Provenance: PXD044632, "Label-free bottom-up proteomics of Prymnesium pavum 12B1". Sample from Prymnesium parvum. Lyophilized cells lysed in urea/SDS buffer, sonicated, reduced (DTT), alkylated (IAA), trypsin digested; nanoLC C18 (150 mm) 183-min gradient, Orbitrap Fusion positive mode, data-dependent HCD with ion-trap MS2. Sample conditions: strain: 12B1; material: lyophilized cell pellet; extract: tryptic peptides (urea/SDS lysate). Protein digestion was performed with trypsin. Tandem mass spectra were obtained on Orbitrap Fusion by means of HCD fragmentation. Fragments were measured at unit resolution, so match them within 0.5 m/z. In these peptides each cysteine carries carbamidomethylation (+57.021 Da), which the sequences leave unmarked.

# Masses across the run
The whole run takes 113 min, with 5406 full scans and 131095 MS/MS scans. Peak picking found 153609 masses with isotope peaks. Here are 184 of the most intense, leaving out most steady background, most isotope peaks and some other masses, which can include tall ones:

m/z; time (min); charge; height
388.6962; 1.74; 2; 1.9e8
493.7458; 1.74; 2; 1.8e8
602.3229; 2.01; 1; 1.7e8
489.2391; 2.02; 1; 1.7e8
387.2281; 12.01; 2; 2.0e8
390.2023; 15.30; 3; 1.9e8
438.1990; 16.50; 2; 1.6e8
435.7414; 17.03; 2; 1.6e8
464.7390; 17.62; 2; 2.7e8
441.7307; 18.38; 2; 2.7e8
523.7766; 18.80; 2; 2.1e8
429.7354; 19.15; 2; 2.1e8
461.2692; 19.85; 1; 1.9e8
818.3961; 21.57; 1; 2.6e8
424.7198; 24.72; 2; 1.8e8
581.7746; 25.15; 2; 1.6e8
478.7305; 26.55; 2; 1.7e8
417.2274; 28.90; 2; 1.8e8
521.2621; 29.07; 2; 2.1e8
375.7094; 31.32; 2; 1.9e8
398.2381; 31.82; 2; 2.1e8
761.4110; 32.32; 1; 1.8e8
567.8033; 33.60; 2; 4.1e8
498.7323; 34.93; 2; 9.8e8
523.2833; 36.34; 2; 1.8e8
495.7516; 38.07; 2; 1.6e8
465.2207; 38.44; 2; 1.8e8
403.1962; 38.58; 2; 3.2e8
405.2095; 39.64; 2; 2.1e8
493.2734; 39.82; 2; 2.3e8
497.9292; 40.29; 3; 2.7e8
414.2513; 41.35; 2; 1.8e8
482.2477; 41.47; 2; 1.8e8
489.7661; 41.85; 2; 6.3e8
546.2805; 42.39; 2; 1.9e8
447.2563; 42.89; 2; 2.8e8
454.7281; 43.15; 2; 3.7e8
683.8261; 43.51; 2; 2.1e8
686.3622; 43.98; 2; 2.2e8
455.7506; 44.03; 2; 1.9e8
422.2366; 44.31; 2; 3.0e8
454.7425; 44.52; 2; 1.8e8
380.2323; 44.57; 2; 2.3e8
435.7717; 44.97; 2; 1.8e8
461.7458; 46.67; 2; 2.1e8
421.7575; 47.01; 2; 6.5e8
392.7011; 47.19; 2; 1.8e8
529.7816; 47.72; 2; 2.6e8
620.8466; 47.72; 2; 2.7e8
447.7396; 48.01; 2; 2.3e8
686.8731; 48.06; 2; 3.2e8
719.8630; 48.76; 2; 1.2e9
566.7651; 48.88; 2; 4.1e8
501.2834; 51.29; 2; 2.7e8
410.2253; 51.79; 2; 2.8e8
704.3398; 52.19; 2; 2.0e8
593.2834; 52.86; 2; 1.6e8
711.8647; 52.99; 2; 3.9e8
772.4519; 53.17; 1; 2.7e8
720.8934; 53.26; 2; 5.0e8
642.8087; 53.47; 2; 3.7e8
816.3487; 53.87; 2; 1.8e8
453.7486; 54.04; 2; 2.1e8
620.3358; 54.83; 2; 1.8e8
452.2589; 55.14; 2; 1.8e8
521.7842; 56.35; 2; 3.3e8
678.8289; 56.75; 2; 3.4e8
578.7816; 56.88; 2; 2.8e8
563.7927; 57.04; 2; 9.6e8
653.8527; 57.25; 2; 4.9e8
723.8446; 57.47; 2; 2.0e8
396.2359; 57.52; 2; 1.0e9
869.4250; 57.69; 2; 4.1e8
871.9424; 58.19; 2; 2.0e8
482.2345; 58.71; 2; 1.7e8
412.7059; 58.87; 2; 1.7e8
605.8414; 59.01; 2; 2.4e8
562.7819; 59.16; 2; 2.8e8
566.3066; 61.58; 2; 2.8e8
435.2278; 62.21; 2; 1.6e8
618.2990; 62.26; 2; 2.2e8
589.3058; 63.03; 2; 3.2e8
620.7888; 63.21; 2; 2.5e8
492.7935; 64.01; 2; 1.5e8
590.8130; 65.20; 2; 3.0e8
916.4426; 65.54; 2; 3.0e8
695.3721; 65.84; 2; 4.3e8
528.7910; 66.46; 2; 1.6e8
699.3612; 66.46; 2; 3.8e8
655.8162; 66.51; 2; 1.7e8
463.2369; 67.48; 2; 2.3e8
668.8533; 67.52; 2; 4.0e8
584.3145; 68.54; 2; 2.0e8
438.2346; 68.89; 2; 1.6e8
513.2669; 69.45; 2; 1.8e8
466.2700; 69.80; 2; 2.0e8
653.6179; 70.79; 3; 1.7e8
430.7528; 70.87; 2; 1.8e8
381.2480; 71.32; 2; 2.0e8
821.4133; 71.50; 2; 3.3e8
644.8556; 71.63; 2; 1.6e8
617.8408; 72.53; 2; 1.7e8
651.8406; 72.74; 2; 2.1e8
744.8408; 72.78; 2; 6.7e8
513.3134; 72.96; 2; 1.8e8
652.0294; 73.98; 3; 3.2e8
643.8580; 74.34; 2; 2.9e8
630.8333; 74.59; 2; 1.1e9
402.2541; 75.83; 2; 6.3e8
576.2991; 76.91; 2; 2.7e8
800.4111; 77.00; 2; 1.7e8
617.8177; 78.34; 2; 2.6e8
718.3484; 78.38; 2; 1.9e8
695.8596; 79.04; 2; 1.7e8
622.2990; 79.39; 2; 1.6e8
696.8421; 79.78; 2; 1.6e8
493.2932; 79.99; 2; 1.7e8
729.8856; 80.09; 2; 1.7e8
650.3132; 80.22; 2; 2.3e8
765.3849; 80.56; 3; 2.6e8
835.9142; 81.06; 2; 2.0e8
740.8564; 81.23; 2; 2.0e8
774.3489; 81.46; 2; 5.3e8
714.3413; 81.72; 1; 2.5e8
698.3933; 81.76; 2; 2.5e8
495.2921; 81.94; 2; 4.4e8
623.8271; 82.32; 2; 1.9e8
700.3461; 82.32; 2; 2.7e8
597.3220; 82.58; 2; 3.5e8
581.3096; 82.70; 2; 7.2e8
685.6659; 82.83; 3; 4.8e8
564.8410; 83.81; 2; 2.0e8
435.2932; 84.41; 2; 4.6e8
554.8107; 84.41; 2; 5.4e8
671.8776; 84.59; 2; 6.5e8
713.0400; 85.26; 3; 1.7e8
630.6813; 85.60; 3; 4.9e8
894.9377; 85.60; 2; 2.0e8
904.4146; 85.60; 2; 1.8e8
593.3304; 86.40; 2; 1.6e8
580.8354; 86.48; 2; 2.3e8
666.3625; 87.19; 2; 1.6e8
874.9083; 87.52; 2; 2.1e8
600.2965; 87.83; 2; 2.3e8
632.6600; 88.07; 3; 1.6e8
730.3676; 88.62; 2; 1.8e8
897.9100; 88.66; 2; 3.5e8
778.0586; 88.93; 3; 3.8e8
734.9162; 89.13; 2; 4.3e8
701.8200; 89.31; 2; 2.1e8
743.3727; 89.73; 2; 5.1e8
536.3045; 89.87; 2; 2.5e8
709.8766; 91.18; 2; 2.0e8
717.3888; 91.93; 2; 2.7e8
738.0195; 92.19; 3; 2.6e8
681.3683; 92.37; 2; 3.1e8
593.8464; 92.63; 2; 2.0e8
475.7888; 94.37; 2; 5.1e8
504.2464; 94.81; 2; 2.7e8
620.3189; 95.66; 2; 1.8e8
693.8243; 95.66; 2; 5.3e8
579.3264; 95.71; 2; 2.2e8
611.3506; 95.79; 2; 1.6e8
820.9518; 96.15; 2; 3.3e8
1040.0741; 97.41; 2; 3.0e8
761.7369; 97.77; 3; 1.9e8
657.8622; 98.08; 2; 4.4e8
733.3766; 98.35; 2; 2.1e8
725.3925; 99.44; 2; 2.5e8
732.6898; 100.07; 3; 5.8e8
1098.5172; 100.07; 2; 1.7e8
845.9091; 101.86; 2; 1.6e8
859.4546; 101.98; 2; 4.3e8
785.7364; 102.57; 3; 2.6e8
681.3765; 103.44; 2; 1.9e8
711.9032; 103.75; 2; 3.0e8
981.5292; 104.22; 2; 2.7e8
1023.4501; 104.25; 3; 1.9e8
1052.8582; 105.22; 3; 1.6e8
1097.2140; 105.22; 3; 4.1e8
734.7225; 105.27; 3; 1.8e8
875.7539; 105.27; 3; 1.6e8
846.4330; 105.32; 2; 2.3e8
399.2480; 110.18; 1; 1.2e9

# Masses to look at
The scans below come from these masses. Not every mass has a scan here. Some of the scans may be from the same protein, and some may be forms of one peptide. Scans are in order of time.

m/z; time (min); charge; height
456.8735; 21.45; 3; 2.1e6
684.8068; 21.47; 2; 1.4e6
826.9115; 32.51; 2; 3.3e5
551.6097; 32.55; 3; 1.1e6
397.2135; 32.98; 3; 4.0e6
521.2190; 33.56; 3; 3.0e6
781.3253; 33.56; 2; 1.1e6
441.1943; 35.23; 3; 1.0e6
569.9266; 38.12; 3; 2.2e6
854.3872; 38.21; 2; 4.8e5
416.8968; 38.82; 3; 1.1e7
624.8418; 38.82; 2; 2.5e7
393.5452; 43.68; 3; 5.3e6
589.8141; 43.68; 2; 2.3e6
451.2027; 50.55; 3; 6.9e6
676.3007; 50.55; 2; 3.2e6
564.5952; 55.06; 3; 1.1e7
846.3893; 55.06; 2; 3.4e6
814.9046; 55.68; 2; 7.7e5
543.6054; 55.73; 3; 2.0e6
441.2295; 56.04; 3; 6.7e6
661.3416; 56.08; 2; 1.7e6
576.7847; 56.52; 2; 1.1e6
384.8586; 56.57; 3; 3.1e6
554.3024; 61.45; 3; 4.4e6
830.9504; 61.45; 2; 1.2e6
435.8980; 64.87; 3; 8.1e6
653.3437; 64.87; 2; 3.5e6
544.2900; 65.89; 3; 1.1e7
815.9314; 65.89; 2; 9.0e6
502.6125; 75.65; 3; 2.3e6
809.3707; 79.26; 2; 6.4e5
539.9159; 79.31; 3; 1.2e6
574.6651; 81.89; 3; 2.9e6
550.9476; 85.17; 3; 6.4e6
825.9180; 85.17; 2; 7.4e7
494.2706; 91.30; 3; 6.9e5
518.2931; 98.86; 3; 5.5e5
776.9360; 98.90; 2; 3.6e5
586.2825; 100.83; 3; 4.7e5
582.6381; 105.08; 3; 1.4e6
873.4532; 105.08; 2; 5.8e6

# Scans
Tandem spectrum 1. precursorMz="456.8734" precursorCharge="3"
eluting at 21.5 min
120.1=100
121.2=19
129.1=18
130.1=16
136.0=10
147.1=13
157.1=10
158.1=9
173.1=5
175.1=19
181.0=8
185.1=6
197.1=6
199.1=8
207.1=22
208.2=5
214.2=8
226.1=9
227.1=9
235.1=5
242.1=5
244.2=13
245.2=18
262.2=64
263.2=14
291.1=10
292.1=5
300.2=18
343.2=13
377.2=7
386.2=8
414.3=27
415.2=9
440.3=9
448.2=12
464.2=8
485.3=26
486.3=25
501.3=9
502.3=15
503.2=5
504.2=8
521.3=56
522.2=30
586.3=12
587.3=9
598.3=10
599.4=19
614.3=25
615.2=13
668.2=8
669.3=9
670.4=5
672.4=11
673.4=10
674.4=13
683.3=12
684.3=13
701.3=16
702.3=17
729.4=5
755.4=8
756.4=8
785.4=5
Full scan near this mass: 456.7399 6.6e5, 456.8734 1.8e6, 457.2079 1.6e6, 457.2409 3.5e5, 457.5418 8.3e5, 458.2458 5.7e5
Hits:
1. RGEAAESFGSDSR 99%
Protein: ENTH domain-containing protein (AB1Y20_016550, A0AB34ID40)
Fragment annotation:
F immonium: 120.1
a1: 129.1
y1-H2O: 157.1
y1: 175.1
b2-NH3: 197.1
b2: 214.2
y2-H2O: 244.2
y2-NH3: 245.2
y2: 262.2
b3: 343.2
y3: 377.2
b4: 414.3
b4 iso1: 415.2
y4: 464.2
b5: 485.3
y5-NH3: 504.2
y5: 521.3
b6: 614.3
b6 iso1: 615.2
y6: 668.2
b7: 701.3
y7: 755.4

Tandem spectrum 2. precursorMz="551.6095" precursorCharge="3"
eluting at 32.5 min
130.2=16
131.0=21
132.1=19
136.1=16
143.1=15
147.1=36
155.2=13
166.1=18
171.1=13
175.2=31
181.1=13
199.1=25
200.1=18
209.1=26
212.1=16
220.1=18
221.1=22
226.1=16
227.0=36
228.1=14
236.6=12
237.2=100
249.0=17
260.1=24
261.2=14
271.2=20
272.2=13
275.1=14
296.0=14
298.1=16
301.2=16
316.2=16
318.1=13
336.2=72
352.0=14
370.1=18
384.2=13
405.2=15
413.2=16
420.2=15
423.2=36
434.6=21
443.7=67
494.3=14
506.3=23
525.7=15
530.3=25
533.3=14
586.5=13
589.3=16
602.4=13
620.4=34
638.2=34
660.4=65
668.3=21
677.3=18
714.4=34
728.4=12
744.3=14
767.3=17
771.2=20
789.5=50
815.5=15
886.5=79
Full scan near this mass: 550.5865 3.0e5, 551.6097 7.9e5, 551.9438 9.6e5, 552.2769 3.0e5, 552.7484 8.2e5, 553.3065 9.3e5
Hits:
1. VHVSTNEPEANNTIK 99%
Protein: Vacuolar protein sorting-associated protein 26 (AB1Y20_009644, A0AB34K544)
Fragment annotation:
y1: 147.1
y3++: 181.1
a2: 209.1
b4++: 212.1
b2: 237.2
y2: 260.1
b3: 336.2
b7++: 384.2
b4-H2O: 405.2
b4: 423.2
y8++: 443.7
b5-H2O: 506.3
y5: 589.3
b6-H2O: 620.4
y6: 660.4
y7: 789.5
y8: 886.5

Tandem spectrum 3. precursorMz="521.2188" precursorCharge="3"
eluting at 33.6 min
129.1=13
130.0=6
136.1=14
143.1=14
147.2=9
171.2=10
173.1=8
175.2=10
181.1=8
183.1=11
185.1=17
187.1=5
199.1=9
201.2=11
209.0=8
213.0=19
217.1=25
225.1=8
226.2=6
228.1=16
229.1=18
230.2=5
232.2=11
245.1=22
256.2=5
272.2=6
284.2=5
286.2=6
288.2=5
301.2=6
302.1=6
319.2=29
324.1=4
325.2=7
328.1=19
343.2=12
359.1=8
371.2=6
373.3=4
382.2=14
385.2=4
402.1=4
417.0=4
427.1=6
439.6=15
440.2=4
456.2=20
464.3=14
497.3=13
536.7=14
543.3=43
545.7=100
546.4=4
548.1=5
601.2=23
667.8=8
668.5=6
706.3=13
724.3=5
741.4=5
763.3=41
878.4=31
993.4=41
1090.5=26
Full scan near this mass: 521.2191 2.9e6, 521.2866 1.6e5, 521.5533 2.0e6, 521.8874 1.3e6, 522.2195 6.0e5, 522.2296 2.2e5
Hits:
1. GGLDEPDDGYSHSGR 99%
Protein: RRM domain-containing protein (AB1Y20_014261, A0AB34IDI4)
Fragment annotation:
Y immonium: 136.1
y1: 175.2
b3: 228.1
y2: 232.2
y5++: 272.2
y3-H2O: 301.2
y3: 319.2
b4-H2O: 325.2
b4: 343.2
y7-H2O++: 373.3
y7++: 382.2
y4: 456.2
y9++: 497.3
y5: 543.3
y10++: 545.7
y12++: 667.8
y6: 706.3
y13++: 724.3
y7: 763.3
y8: 878.4
y9: 993.4
y10: 1090.5

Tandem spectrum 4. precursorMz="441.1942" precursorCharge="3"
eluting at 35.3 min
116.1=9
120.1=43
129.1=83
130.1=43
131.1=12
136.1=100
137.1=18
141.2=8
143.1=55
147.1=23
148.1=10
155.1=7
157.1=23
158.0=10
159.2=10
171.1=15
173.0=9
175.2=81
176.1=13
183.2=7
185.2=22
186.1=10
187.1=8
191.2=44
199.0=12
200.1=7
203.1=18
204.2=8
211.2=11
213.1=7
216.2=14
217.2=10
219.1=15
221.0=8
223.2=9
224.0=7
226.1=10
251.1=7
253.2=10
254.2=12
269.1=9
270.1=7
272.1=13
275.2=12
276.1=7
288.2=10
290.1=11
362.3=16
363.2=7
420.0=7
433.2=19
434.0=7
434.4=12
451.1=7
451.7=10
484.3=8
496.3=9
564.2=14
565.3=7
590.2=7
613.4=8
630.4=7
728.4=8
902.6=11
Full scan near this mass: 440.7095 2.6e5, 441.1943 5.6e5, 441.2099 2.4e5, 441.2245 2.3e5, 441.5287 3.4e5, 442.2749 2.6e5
Hits:
1. DSSMSSYMASKK 99%
Protein: Histidine kinase/HSP90-like ATPase domain-containing protein (AB1Y20_015933, A0AB34K262)
Fragment annotation:
y1-H2O: 129.1
Y immonium: 136.1
y1: 147.1
a2: 175.2
b2: 203.1
b3-H2O or y7+++: 272.1
y2: 275.2
b3: 290.1
y3: 362.3
y4: 433.2
y8++: 451.7
y5: 564.2

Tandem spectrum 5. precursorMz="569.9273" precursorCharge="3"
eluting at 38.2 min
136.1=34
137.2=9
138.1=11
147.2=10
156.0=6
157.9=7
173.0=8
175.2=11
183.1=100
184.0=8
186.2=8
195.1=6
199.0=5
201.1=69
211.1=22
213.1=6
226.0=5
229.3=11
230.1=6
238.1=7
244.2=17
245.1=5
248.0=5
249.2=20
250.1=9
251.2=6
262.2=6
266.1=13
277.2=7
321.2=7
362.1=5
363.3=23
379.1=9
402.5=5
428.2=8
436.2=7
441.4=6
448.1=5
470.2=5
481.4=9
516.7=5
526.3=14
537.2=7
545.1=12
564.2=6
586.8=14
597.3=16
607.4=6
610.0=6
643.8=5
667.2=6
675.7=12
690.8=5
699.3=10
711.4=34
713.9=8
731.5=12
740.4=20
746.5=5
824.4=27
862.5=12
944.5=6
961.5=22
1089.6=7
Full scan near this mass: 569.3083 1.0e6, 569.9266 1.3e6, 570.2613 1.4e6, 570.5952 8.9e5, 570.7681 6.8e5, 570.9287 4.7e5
Hits:
1. EVENM[Oxidation]GAHLNAYTSR 99%
Protein: Mitochondrial-processing peptidase subunit beta (AB1Y20_022992, A0AB34JEX8)
Fragment annotation:
Y immonium: 136.1
y1: 175.2
a2: 201.1
b2-H2O: 211.1
y2-H2O: 244.2
y2: 262.2
y3: 363.3
y8++: 481.4
y9++: 516.7
y4: 526.3
y10++: 545.1
y5: 597.3
y12++: 675.7
y6: 711.4
y13-H2O++: 731.5
y13++: 740.4
y7: 824.4
y8-NH3: 944.5
y8: 961.5
y10: 1089.6

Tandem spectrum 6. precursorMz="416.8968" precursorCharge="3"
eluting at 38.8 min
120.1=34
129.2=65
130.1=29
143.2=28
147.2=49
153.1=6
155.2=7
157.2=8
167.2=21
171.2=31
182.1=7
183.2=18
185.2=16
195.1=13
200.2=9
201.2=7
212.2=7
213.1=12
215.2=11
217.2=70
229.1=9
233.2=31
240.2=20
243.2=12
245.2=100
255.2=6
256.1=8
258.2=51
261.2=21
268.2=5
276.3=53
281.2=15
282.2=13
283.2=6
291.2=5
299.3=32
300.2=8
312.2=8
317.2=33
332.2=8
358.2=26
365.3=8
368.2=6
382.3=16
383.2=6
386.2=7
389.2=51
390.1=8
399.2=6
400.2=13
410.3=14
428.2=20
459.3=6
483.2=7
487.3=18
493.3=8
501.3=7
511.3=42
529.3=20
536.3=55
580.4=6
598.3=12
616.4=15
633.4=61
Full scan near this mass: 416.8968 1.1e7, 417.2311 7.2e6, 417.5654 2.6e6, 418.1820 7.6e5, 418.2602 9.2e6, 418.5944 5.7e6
Hits:
1. KAVETSPFIEK 99%
Protein: Histidine kinase/HSP90-like ATPase domain-containing protein (AB1Y20_015933, A0AB34K262)
Fragment annotation:
F immonium: 120.1
y1-H2O: 129.2
y1: 147.2
b2-H2O: 182.1
b2-NH3: 183.2
y3++: 195.1
b2: 200.2
y2: 276.3
b3-H2O: 281.2
b3: 299.3
y5++: 317.2
y3: 389.2
y3 iso1: 390.1
a4: 400.2
b4-H2O: 410.3
b4: 428.2
b9++: 487.3
b5: 529.3
y4: 536.3
b6-H2O: 598.3
b6: 616.4
y5: 633.4

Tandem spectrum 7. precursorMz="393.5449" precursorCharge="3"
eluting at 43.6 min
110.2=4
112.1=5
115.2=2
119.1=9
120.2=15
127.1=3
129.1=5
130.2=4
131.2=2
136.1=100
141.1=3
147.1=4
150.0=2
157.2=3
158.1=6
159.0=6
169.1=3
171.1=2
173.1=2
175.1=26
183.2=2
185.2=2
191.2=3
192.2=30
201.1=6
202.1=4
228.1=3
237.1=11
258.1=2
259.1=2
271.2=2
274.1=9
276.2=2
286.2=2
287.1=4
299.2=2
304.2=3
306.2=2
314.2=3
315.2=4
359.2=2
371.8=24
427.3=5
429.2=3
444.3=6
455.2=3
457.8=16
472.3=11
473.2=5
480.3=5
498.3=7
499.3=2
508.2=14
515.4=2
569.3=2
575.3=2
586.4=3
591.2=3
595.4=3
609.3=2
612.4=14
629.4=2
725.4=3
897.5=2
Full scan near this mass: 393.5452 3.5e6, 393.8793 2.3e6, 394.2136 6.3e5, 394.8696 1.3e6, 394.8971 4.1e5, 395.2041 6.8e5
Hits:
1. YTGDLNALRR 99%
Protein: Mitochondrial-processing peptidase subunit beta (AB1Y20_022992, A0AB34JEX8)
Fragment annotation:
Y immonium: 136.1
y1: 175.1
a2: 237.1
b3-H2O: 304.2
y5++: 315.2
y6++: 371.8
y7++: 429.2
y3: 444.3
y8++: 457.8
y9++: 508.2
y4: 515.4
y5-NH3: 612.4
y5: 629.4

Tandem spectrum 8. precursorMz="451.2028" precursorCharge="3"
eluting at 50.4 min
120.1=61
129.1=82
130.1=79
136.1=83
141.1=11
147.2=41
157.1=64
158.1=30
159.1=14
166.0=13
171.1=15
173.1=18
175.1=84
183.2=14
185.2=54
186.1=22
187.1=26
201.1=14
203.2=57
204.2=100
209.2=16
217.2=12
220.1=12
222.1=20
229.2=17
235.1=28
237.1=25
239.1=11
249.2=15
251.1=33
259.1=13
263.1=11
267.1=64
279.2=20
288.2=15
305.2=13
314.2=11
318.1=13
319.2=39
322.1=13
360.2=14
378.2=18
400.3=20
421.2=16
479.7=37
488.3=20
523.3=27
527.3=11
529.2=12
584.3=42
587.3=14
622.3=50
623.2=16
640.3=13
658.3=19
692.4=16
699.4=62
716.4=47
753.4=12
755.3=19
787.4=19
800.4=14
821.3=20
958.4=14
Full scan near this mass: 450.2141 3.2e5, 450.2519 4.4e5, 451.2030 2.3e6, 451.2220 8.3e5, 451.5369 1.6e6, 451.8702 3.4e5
Hits:
1. MYVHEEMIDGK 99%
Protein: Glycerol-3-phosphate dehydrogenase [NAD(+)] (AB1Y20_005393, A0AB34J407)
Fragment annotation:
y1-H2O: 129.1
Y immonium: 136.1
y1: 147.2
y2-NH3: 187.1
y2: 204.2
a2: 267.1
y3: 319.2
y8++: 479.7
y9++: 529.2
y6: 692.4
y7: 821.3
y8: 958.4

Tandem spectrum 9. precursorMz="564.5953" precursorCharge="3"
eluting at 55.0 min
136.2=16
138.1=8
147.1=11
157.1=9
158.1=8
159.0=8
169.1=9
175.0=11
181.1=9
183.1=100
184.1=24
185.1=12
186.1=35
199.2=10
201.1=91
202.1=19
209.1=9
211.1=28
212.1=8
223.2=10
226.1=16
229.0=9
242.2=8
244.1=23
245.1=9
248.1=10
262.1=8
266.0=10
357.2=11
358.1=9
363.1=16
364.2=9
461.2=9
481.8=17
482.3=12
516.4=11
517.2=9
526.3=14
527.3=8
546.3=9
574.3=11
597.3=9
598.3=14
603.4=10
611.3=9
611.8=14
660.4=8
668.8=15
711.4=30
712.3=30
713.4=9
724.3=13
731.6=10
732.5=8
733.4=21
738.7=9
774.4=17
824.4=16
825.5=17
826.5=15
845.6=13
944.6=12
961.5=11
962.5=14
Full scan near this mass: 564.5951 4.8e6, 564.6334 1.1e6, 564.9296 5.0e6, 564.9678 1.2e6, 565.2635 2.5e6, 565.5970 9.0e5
Against scan 5, this peptide measures about 16.00 Da lighter. Recurring here: that scan's y1, y2, y3, y4, y5, y6, y7 and y8.
Hits:
1. EVENMGAHLNAYTSR 99%
Protein: Mitochondrial-processing peptidase subunit beta (AB1Y20_022992, A0AB34JEX8)
Fragment annotation:
Y immonium: 136.2
y1-H2O: 157.1
y1: 175.0
a2: 201.1
b2-H2O: 211.1
b2: 229.0
y2-H2O: 244.1
y2: 262.1
y3: 363.1
y4: 526.3
y5: 597.3
b5: 603.4
b6: 660.4
y6: 711.4
y7: 824.4
y8: 961.5

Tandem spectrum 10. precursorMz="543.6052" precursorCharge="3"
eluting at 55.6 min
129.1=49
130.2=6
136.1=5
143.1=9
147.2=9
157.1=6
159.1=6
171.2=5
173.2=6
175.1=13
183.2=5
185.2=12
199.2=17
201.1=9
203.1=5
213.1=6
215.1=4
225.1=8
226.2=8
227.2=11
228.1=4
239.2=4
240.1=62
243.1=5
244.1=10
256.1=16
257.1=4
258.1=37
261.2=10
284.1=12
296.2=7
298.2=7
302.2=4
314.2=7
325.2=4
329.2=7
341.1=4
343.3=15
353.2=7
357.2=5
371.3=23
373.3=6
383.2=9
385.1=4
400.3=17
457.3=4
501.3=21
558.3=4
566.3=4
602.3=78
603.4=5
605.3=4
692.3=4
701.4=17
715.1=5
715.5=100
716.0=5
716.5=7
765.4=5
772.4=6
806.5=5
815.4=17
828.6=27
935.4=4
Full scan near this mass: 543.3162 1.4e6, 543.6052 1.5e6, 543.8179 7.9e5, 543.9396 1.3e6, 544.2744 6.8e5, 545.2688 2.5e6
Hits:
1. VKEVTHEWDLMNK 99%
Protein: Histidine kinase/HSP90-like ATPase domain-containing protein (AB1Y20_015933, A0AB34K262)
Fragment annotation:
y1-H2O: 129.1
y1: 147.2
W immonium: 159.1
y2-H2O: 243.1
y2-NH3: 244.1
y2: 261.2
a3: 329.2
b3: 357.2
y5-H2O: 602.3
y5-H2O iso1: 603.4
y11++: 701.4
y12++: 765.4
y7: 935.4

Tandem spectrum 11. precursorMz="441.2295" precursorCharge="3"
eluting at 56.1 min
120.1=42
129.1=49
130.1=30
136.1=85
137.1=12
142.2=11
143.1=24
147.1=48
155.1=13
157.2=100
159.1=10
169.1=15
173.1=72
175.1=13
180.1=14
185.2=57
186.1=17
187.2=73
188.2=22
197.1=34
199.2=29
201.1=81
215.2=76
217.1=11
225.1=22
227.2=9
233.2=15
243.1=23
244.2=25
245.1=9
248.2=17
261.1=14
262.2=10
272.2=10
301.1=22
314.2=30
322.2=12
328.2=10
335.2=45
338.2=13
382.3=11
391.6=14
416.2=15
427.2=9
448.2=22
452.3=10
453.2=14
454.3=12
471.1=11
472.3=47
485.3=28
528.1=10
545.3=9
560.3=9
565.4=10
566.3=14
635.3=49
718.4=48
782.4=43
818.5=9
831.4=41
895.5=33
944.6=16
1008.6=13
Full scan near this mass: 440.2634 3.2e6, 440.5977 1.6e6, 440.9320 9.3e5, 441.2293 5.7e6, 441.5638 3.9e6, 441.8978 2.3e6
Hits:
1. LAELLM[Oxidation]YHSTK 99%
Protein: a variant or close relative of Histidine kinase/HSP90-like ATPase domain-containing protein (AB1Y20_015933, A0AB34K262)
Fragment annotation:
y1-H2O: 129.1
Y immonium: 136.1
y1: 147.1
a2: 157.2
b2: 185.2
y2: 248.2
b3: 314.2
y3: 335.2
y6++: 391.6
y7++: 448.2
y4: 472.3
b8-H2O++: 485.3
y5: 635.3
y6: 782.4
y7: 895.5
y8: 1008.6

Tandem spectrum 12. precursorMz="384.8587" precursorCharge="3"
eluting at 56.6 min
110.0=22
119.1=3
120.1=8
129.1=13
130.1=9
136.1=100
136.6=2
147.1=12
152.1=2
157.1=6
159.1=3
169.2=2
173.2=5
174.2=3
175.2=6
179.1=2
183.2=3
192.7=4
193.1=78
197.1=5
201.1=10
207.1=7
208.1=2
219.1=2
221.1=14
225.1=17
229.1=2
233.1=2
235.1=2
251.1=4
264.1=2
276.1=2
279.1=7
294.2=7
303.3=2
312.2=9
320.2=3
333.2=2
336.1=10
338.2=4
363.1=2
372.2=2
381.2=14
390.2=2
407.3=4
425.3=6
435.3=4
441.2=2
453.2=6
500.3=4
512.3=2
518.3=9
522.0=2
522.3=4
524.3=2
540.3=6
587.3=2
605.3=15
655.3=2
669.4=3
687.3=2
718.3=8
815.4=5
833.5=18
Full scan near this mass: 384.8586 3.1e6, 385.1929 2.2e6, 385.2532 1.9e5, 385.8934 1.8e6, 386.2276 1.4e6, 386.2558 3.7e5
Hits:
1. VGYDLSHSFK 99%
Protein: Uncharacterized protein (AB1Y20_005542, A0AB34J629)
Fragment annotation:
H immonium: 110.0
F immonium: 120.1
a2 or y1-H2O: 129.1
Y immonium: 136.1
y1: 147.1
b2: 157.1
y2: 294.2
b3: 320.2
y3: 381.2
b4: 435.3
y4-H2O: 500.3
y4: 518.3
y5-H2O: 587.3
y5: 605.3
y6: 718.3
y7-H2O: 815.4
y7: 833.5

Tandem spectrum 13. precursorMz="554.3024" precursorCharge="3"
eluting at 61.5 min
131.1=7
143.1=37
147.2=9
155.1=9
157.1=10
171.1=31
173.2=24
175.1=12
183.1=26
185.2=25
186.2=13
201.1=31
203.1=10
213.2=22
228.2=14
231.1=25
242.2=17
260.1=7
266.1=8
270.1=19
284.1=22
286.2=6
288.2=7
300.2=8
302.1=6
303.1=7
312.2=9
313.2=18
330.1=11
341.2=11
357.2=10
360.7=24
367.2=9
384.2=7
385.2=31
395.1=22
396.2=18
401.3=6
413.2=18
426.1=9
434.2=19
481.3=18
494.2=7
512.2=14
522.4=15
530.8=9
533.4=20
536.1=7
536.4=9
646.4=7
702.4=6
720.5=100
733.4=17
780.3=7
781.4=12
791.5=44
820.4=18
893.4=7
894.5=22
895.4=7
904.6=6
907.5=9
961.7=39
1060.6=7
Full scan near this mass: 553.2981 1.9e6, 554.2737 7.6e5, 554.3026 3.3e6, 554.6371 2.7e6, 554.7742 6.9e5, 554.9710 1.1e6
Hits:
1. EATEVAVGLAPTHPIR 99%
Protein: 14-3-3 domain-containing protein (AB1Y20_016960, A0AB34IBP5)
Fragment annotation:
y1-H2O: 157.1
a2: 173.2
y1: 175.1
b2-H2O: 183.1
b2: 201.1
b3-H2O: 284.1
y2: 288.2
b3: 302.1
y5++: 312.2
y6++: 360.7
y3-H2O: 367.2
y3: 385.2
b4-H2O: 413.2
y9++: 481.3
b5-H2O: 512.2
y4: 522.4
y10++: 530.8
y6-H2O: 702.4
y6: 720.5
y7: 791.5
y8: 904.6
y9: 961.7
y10: 1060.6

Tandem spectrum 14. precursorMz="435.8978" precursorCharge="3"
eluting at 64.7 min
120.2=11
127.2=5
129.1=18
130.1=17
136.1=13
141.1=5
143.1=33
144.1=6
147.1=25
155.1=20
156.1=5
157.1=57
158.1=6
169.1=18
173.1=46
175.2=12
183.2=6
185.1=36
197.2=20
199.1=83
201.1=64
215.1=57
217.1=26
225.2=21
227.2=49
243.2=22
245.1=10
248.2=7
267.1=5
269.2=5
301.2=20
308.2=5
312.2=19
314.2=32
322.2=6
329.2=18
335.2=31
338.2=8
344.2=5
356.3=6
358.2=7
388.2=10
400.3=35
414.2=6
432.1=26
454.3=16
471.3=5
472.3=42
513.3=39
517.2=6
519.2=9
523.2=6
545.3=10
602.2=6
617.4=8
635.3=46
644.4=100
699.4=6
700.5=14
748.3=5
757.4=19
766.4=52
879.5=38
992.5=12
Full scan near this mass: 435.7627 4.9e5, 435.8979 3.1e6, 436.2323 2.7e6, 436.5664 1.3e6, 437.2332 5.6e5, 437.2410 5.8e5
Compared with scan 11, this peptide measures about 16.00 Da lighter. Recurring here: scan 11's b2, b3, y1, y2, y3, y4 and y5. Shifted by that mass: scan 11's y6 to 766.4, y7 to 879.5, y8 to 992.5.
Hits:
1. LAELLMYHSTK 99%
Protein: a variant or close relative of Histidine kinase/HSP90-like ATPase domain-containing protein (AB1Y20_015933, A0AB34K262)
Fragment annotation:
y1-H2O: 129.1
Y immonium: 136.1
y1: 147.1
a2: 157.1
b2: 185.1
y2: 248.2
b3: 314.2
y3: 335.2
y4-H2O: 454.3
y4: 472.3
y5-H2O: 617.4
y5: 635.3
y6: 766.4
y7: 879.5
y8: 992.5

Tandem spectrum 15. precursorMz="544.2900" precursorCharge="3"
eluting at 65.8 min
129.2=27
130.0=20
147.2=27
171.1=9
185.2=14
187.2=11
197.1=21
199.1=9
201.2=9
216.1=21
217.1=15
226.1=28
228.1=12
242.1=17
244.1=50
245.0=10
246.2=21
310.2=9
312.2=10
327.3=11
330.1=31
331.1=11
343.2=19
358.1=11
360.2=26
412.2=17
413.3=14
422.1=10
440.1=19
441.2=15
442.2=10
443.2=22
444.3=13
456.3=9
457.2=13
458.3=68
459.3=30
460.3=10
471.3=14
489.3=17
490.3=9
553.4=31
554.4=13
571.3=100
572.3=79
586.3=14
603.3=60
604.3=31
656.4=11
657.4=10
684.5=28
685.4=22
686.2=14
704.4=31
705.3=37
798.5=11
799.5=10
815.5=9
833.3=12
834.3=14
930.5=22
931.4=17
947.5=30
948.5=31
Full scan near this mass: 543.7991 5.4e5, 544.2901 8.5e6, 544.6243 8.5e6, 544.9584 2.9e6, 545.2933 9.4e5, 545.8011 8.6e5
Hits:
1. KLTDIINETNENVK 99%
Protein: Glycerol-3-phosphate dehydrogenase [NAD(+)] (AB1Y20_005393, A0AB34J407)
Fragment annotation:
y1: 147.2
b2: 242.1
y2: 246.2
y3: 360.2
b4: 458.3
y4-H2O: 471.3
y4: 489.3
b5-H2O: 553.4
b5: 571.3
y5-NH3: 586.3
y5: 603.3
y5 iso1: 604.3
a6: 656.4
b6: 684.5
y6: 704.4
b7: 798.5
y8-NH3: 930.5
y8-NH3 iso1: 931.4
y8: 947.5

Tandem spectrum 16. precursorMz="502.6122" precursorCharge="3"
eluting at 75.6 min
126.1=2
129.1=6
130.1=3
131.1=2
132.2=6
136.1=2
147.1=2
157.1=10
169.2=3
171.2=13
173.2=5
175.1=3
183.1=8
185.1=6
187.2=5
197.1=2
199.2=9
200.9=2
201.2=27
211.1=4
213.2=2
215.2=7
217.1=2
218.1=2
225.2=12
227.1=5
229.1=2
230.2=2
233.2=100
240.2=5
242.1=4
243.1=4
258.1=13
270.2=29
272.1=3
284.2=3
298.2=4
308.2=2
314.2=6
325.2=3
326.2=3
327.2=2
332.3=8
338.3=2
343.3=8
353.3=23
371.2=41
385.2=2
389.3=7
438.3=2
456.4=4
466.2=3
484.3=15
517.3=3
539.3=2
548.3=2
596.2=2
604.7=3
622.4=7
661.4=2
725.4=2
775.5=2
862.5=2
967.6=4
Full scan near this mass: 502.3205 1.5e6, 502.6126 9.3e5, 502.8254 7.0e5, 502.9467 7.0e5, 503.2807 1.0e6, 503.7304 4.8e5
Hits:
1. SPLIQELAHKQEL 99%
Protein: Uncharacterized protein (AB1Y20_001288, A0AB34KBL9)
Fragment annotation:
y1: 132.2
a2: 157.1
b2: 185.1
a3 or b5++: 270.2
b3: 298.2
y3-H2O: 371.2
y3: 389.3
y8++: 484.3
y4: 517.3
b5: 539.3
y9++: 548.3
y6: 725.4
y8: 967.6

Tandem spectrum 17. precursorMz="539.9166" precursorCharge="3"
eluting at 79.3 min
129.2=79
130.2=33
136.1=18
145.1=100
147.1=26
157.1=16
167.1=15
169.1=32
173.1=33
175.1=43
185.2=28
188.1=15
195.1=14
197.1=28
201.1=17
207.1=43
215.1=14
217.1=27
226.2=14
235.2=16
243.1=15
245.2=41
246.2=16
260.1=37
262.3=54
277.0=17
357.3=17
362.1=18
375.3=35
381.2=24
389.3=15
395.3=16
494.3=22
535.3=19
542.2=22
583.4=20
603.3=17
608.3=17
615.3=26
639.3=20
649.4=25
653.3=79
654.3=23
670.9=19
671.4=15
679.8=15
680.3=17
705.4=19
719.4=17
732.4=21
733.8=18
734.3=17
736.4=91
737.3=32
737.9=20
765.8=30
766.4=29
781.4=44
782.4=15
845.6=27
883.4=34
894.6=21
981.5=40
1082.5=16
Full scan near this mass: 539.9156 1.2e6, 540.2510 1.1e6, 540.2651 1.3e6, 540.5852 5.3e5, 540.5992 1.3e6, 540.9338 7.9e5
Hits:
1. SGDEM[Oxidation]TSLKDYISR 99%
Protein: Histidine kinase/HSP90-like ATPase domain-containing protein (AB1Y20_015933, A0AB34K262)
Fragment annotation:
Y immonium: 136.1
b2: 145.1
y1-H2O: 157.1
y1: 175.1
y3++: 188.1
y2-NH3: 245.2
b3: 260.1
y2: 262.3
y3: 375.3
b4: 389.3
y9++: 542.2
y10++: 615.3
y5: 653.3
y5 iso1: 654.3
y11++: 679.8
y13++: 765.8
y6: 781.4
y6 iso1: 782.4
y7: 894.6
y8: 981.5
y9: 1082.5

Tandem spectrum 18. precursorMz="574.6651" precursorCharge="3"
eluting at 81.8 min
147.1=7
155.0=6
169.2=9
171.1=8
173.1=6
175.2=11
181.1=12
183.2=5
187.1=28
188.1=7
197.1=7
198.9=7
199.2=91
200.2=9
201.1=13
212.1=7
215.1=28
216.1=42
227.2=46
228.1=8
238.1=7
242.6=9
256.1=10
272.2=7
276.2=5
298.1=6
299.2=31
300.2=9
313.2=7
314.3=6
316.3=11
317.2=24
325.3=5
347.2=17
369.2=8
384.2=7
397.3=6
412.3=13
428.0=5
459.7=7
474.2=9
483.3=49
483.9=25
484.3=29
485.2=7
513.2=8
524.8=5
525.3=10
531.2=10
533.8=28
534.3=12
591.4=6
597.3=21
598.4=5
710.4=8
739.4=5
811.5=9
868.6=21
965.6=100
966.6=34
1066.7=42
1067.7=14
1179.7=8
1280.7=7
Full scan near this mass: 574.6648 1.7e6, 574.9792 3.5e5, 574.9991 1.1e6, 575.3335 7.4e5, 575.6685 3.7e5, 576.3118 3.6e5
Hits:
1. LLSQTITPGTILHATR 99%
Protein: ER membrane protein complex subunit 1 (AB1Y20_022918, A0AB34JDH1)
Fragment annotation:
y1: 175.2
a2: 199.2
b2: 227.2
y4++: 242.6
b5++: 272.2
y2: 276.2
y5++: 299.2
b3: 314.3
y3: 347.2
y9++: 483.3
y4: 484.3
y4 iso1: 485.2
y10-H2O++: 524.8
y10++: 533.8
y5: 597.3
y5 iso1: 598.4
y6: 710.4
y7: 811.5
y8: 868.6
y9: 965.6
y9 iso1: 966.6
y10: 1066.7
y10 iso1: 1067.7
y11: 1179.7
y12: 1280.7

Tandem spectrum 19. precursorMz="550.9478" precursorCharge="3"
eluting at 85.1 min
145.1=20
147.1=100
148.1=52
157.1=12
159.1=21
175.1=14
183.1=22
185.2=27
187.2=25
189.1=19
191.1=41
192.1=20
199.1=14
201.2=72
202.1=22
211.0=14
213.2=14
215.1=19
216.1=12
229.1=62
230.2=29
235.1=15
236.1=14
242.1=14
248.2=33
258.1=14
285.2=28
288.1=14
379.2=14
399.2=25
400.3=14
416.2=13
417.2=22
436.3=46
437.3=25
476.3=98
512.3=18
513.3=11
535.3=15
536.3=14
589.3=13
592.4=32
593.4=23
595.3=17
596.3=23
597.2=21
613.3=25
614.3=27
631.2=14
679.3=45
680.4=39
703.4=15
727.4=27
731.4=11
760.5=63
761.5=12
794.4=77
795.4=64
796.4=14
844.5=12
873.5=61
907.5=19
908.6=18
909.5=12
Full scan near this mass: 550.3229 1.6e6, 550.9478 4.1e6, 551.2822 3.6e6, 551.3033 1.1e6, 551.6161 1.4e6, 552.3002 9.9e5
Hits:
1. SNNTLTIIDSGVGMTK 99%
Protein: Histidine kinase/HSP90-like ATPase domain-containing protein (AB1Y20_015933, A0AB34K262)
Fragment annotation:
y1: 147.1
y2: 248.2
a3: 288.1
y3: 379.2
b4-H2O: 399.2
b4: 417.2
y4: 436.3
b5-H2O: 512.3
y5: 535.3
y6: 592.4
b6-H2O: 613.3
b6-NH3: 614.3
y7: 679.3
b7-NH3: 727.4
y8: 794.4
y9: 907.5

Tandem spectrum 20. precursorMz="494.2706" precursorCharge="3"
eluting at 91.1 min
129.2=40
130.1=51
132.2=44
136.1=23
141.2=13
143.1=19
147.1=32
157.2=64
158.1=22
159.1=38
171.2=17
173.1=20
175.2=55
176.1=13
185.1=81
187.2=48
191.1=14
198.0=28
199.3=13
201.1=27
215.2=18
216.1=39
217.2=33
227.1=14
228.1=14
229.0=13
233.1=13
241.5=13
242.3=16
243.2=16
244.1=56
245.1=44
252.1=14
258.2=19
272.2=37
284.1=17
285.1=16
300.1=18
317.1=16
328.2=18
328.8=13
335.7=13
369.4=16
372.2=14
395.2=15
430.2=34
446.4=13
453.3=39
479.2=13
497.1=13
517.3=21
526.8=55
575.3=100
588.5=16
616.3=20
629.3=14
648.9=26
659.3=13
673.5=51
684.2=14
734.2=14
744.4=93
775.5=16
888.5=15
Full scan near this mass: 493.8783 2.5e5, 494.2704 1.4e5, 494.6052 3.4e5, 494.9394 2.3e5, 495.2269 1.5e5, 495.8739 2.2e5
Hits:
1. LAFPFLYNSRPR 99%
Protein: MPN domain-containing protein (AB1Y20_013004, A0AB34IJZ9)
Fragment annotation:
Y immonium: 136.1
a2 or y1-H2O: 157.2
y1: 175.2
b2: 185.1
y2: 272.2
y7++: 453.3
y8++: 526.8
y9++: 575.3
y5: 629.3
y10++: 648.9
y11++: 684.2

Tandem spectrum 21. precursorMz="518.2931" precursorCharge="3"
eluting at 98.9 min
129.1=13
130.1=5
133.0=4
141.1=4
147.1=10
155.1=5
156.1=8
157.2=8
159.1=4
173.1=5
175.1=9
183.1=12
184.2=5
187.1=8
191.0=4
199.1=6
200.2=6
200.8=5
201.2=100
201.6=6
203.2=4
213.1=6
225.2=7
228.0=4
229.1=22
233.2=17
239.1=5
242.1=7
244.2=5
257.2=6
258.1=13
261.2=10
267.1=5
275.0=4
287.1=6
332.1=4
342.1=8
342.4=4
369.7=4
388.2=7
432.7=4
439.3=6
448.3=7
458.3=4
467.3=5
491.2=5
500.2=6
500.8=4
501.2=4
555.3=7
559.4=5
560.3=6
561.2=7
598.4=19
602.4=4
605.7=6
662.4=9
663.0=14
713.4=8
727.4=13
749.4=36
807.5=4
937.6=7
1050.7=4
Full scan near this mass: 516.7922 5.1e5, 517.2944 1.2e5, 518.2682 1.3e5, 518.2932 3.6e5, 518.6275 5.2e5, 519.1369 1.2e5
Hits:
1. DILFLSHEPLLQK 99%
Protein: Pescadillo homolog (AB1Y20_022693, A0AB34JKC3)
Fragment annotation:
y1-H2O: 129.1
y1: 147.1
a2: 201.2
b2: 229.1
y2-H2O: 257.2
y2-NH3: 258.1
y3: 388.2
y7++: 432.7
y5: 598.4
b5: 602.4
y11++: 663.0
y6: 727.4

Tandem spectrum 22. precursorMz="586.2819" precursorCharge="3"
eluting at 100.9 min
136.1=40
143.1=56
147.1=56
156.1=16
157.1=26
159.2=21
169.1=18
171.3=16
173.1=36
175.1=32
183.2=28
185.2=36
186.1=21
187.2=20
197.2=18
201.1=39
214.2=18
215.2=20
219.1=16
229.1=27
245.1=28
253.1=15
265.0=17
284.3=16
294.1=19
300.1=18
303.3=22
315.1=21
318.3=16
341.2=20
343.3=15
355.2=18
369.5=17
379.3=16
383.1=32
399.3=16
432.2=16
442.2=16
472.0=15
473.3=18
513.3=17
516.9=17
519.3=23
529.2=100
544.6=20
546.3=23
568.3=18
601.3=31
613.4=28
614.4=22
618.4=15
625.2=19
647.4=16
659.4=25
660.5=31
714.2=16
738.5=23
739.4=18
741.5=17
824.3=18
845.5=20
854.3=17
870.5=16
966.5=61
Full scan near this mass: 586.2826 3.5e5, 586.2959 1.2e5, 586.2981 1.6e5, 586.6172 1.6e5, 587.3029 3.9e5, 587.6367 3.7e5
Hits:
1. AAVMHDILDMMPEGVK 99%
Protein: MPN domain-containing protein (AB1Y20_013004, A0AB34IJZ9)
Fragment annotation:
b2: 143.1
y1: 147.1
a3: 214.2
y3: 303.3
b4-H2O: 355.2
y4: 432.2
y5: 529.2
b6: 625.2
y6: 660.5
b7: 738.5
b9: 966.5

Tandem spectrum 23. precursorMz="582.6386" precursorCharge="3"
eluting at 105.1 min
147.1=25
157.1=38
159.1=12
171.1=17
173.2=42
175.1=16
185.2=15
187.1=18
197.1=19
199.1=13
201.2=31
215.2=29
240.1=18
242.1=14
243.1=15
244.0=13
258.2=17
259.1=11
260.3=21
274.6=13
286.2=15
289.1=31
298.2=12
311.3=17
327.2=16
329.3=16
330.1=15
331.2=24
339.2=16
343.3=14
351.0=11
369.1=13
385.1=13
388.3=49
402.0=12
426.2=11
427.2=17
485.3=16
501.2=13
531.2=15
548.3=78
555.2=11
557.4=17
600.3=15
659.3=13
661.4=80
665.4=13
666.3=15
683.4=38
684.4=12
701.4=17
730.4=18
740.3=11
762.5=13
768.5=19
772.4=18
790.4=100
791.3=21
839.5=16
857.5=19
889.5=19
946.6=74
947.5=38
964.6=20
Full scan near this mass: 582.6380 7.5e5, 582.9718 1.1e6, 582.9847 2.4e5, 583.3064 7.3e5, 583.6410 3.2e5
Hits:
1. VGTVQDTVGVELCGALK 99%
Protein: Glycerol-3-phosphate dehydrogenase [NAD(+)] (AB1Y20_005393, A0AB34J407)
Fragment annotation:
y1: 147.1
b2: 157.1
b3-H2O: 240.1
y2-NH3 or b5++: 243.1
b3: 258.2
y2: 260.3
y5++: 274.6
a4: 329.3
y3 or y6++: 331.2
b4-H2O: 339.2
y4: 388.3
b5: 485.3
y5: 548.3
y6: 661.4
b7-H2O: 683.4
b7: 701.4
y7-H2O: 772.4
y7: 790.4
y7 iso1: 791.3
b9: 857.5
y8: 889.5
y9: 946.6
y9 iso1: 947.5

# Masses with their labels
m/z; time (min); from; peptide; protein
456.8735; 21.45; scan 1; RGEAAESFGSDSR; ENTH domain-containing protein (A0AB34ID40)
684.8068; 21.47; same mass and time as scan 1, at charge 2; RGEAAESFGSDSR; ENTH domain-containing protein (A0AB34ID40)
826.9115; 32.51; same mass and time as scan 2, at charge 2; VHVSTNEPEANNTIK; Vacuolar protein sorting-associated protein 26 (A0AB34K544)
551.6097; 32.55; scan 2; VHVSTNEPEANNTIK; Vacuolar protein sorting-associated protein 26 (A0AB34K544)
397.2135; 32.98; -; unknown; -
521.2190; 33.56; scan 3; GGLDEPDDGYSHSGR; RRM domain-containing protein (A0AB34IDI4)
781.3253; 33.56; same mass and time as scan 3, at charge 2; GGLDEPDDGYSHSGR; RRM domain-containing protein (A0AB34IDI4)
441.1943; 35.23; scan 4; DSSMSSYMASKK; Histidine kinase/HSP90-like ATPase domain-containing protein (A0AB34K262)
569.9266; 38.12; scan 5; EVENM[Oxidation]GAHLNAYTSR; Mitochondrial-processing peptidase subunit beta (A0AB34JEX8)
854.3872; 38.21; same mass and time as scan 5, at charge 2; EVENM[Oxidation]GAHLNAYTSR; Mitochondrial-processing peptidase subunit beta (A0AB34JEX8)
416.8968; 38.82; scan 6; KAVETSPFIEK; Histidine kinase/HSP90-like ATPase domain-containing protein (A0AB34K262)
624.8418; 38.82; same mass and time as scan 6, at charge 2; KAVETSPFIEK; Histidine kinase/HSP90-like ATPase domain-containing protein (A0AB34K262)
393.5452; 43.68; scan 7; YTGDLNALRR; Mitochondrial-processing peptidase subunit beta (A0AB34JEX8)
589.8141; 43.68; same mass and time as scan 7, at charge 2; YTGDLNALRR; Mitochondrial-processing peptidase subunit beta (A0AB34JEX8)
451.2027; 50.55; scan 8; MYVHEEMIDGK; Glycerol-3-phosphate dehydrogenase [NAD(+)] (A0AB34J407)
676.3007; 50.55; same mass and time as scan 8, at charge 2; MYVHEEMIDGK; Glycerol-3-phosphate dehydrogenase [NAD(+)] (A0AB34J407)
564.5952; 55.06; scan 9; EVENMGAHLNAYTSR; Mitochondrial-processing peptidase subunit beta (A0AB34JEX8)
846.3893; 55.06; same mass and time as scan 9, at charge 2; EVENMGAHLNAYTSR; Mitochondrial-processing peptidase subunit beta (A0AB34JEX8)
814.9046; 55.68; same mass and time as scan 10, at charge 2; VKEVTHEWDLMNK; Histidine kinase/HSP90-like ATPase domain-containing protein (A0AB34K262)
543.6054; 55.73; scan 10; VKEVTHEWDLMNK; Histidine kinase/HSP90-like ATPase domain-containing protein (A0AB34K262)
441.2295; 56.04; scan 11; LAELLM[Oxidation]YHSTK; a variant or close relative of Histidine kinase/HSP90-like ATPase domain-containing protein (A0AB34K262)
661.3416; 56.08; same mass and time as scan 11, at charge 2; LAELLM[Oxidation]YHSTK; a variant or close relative of Histidine kinase/HSP90-like ATPase domain-containing protein (A0AB34K262)
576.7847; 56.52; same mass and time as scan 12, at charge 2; VGYDLSHSFK; Uncharacterized protein (A0AB34J629)
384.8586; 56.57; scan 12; VGYDLSHSFK; Uncharacterized protein (A0AB34J629)
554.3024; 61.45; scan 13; EATEVAVGLAPTHPIR; 14-3-3 domain-containing protein (A0AB34IBP5)
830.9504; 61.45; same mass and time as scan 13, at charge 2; EATEVAVGLAPTHPIR; 14-3-3 domain-containing protein (A0AB34IBP5)
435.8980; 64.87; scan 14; LAELLMYHSTK; a variant or close relative of Histidine kinase/HSP90-like ATPase domain-containing protein (A0AB34K262)
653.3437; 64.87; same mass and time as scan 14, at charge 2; LAELLMYHSTK; a variant or close relative of Histidine kinase/HSP90-like ATPase domain-containing protein (A0AB34K262)
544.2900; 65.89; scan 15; KLTDIINETNENVK; Glycerol-3-phosphate dehydrogenase [NAD(+)] (A0AB34J407)
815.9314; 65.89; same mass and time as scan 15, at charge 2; KLTDIINETNENVK; Glycerol-3-phosphate dehydrogenase [NAD(+)] (A0AB34J407)
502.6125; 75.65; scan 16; SPLIQELAHKQEL; Uncharacterized protein (A0AB34KBL9)
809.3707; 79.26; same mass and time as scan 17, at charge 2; SGDEM[Oxidation]TSLKDYISR; Histidine kinase/HSP90-like ATPase domain-containing protein (A0AB34K262)
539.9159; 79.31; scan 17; SGDEM[Oxidation]TSLKDYISR; Histidine kinase/HSP90-like ATPase domain-containing protein (A0AB34K262)
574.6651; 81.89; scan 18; LLSQTITPGTILHATR; ER membrane protein complex subunit 1 (A0AB34JDH1)
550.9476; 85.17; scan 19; SNNTLTIIDSGVGMTK; Histidine kinase/HSP90-like ATPase domain-containing protein (A0AB34K262)
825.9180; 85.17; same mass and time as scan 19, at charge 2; SNNTLTIIDSGVGMTK; Histidine kinase/HSP90-like ATPase domain-containing protein (A0AB34K262)
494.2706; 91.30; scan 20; LAFPFLYNSRPR; MPN domain-containing protein (A0AB34IJZ9)
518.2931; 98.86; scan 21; DILFLSHEPLLQK; Pescadillo homolog (A0AB34JKC3)
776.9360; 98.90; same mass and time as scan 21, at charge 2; DILFLSHEPLLQK; Pescadillo homolog (A0AB34JKC3)
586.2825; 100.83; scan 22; AAVMHDILDMMPEGVK; MPN domain-containing protein (A0AB34IJZ9)
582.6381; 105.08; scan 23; VGTVQDTVGVELCGALK; Glycerol-3-phosphate dehydrogenase [NAD(+)] (A0AB34J407)
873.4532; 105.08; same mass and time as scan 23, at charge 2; VGTVQDTVGVELCGALK; Glycerol-3-phosphate dehydrogenase [NAD(+)] (A0AB34J407)

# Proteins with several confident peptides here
- Scans 4, 6, 10, 11, 14, 17 and 19: 6 peptides of Histidine kinase/HSP90-like ATPase domain-containing protein (AB1Y20_015933, A0AB34K262) or of its close relatives.
- Scans 5, 7 and 9: 2 peptides of Mitochondrial-processing peptidase subunit beta (AB1Y20_022992, A0AB34JEX8). These scans cover residues 90-104 and 446-455 of its 462 residues.
- Scans 8, 15 and 23: 3 peptides of Glycerol-3-phosphate dehydrogenase [NAD(+)] (AB1Y20_005393, A0AB34J407). These scans cover residues 57-81 and 207-223 of its 365 residues.
- Scans 20 and 22: 2 peptides of MPN domain-containing protein (AB1Y20_013004, A0AB34IJZ9). These scans cover residues 428-439 and 806-821 of its 2454 residues.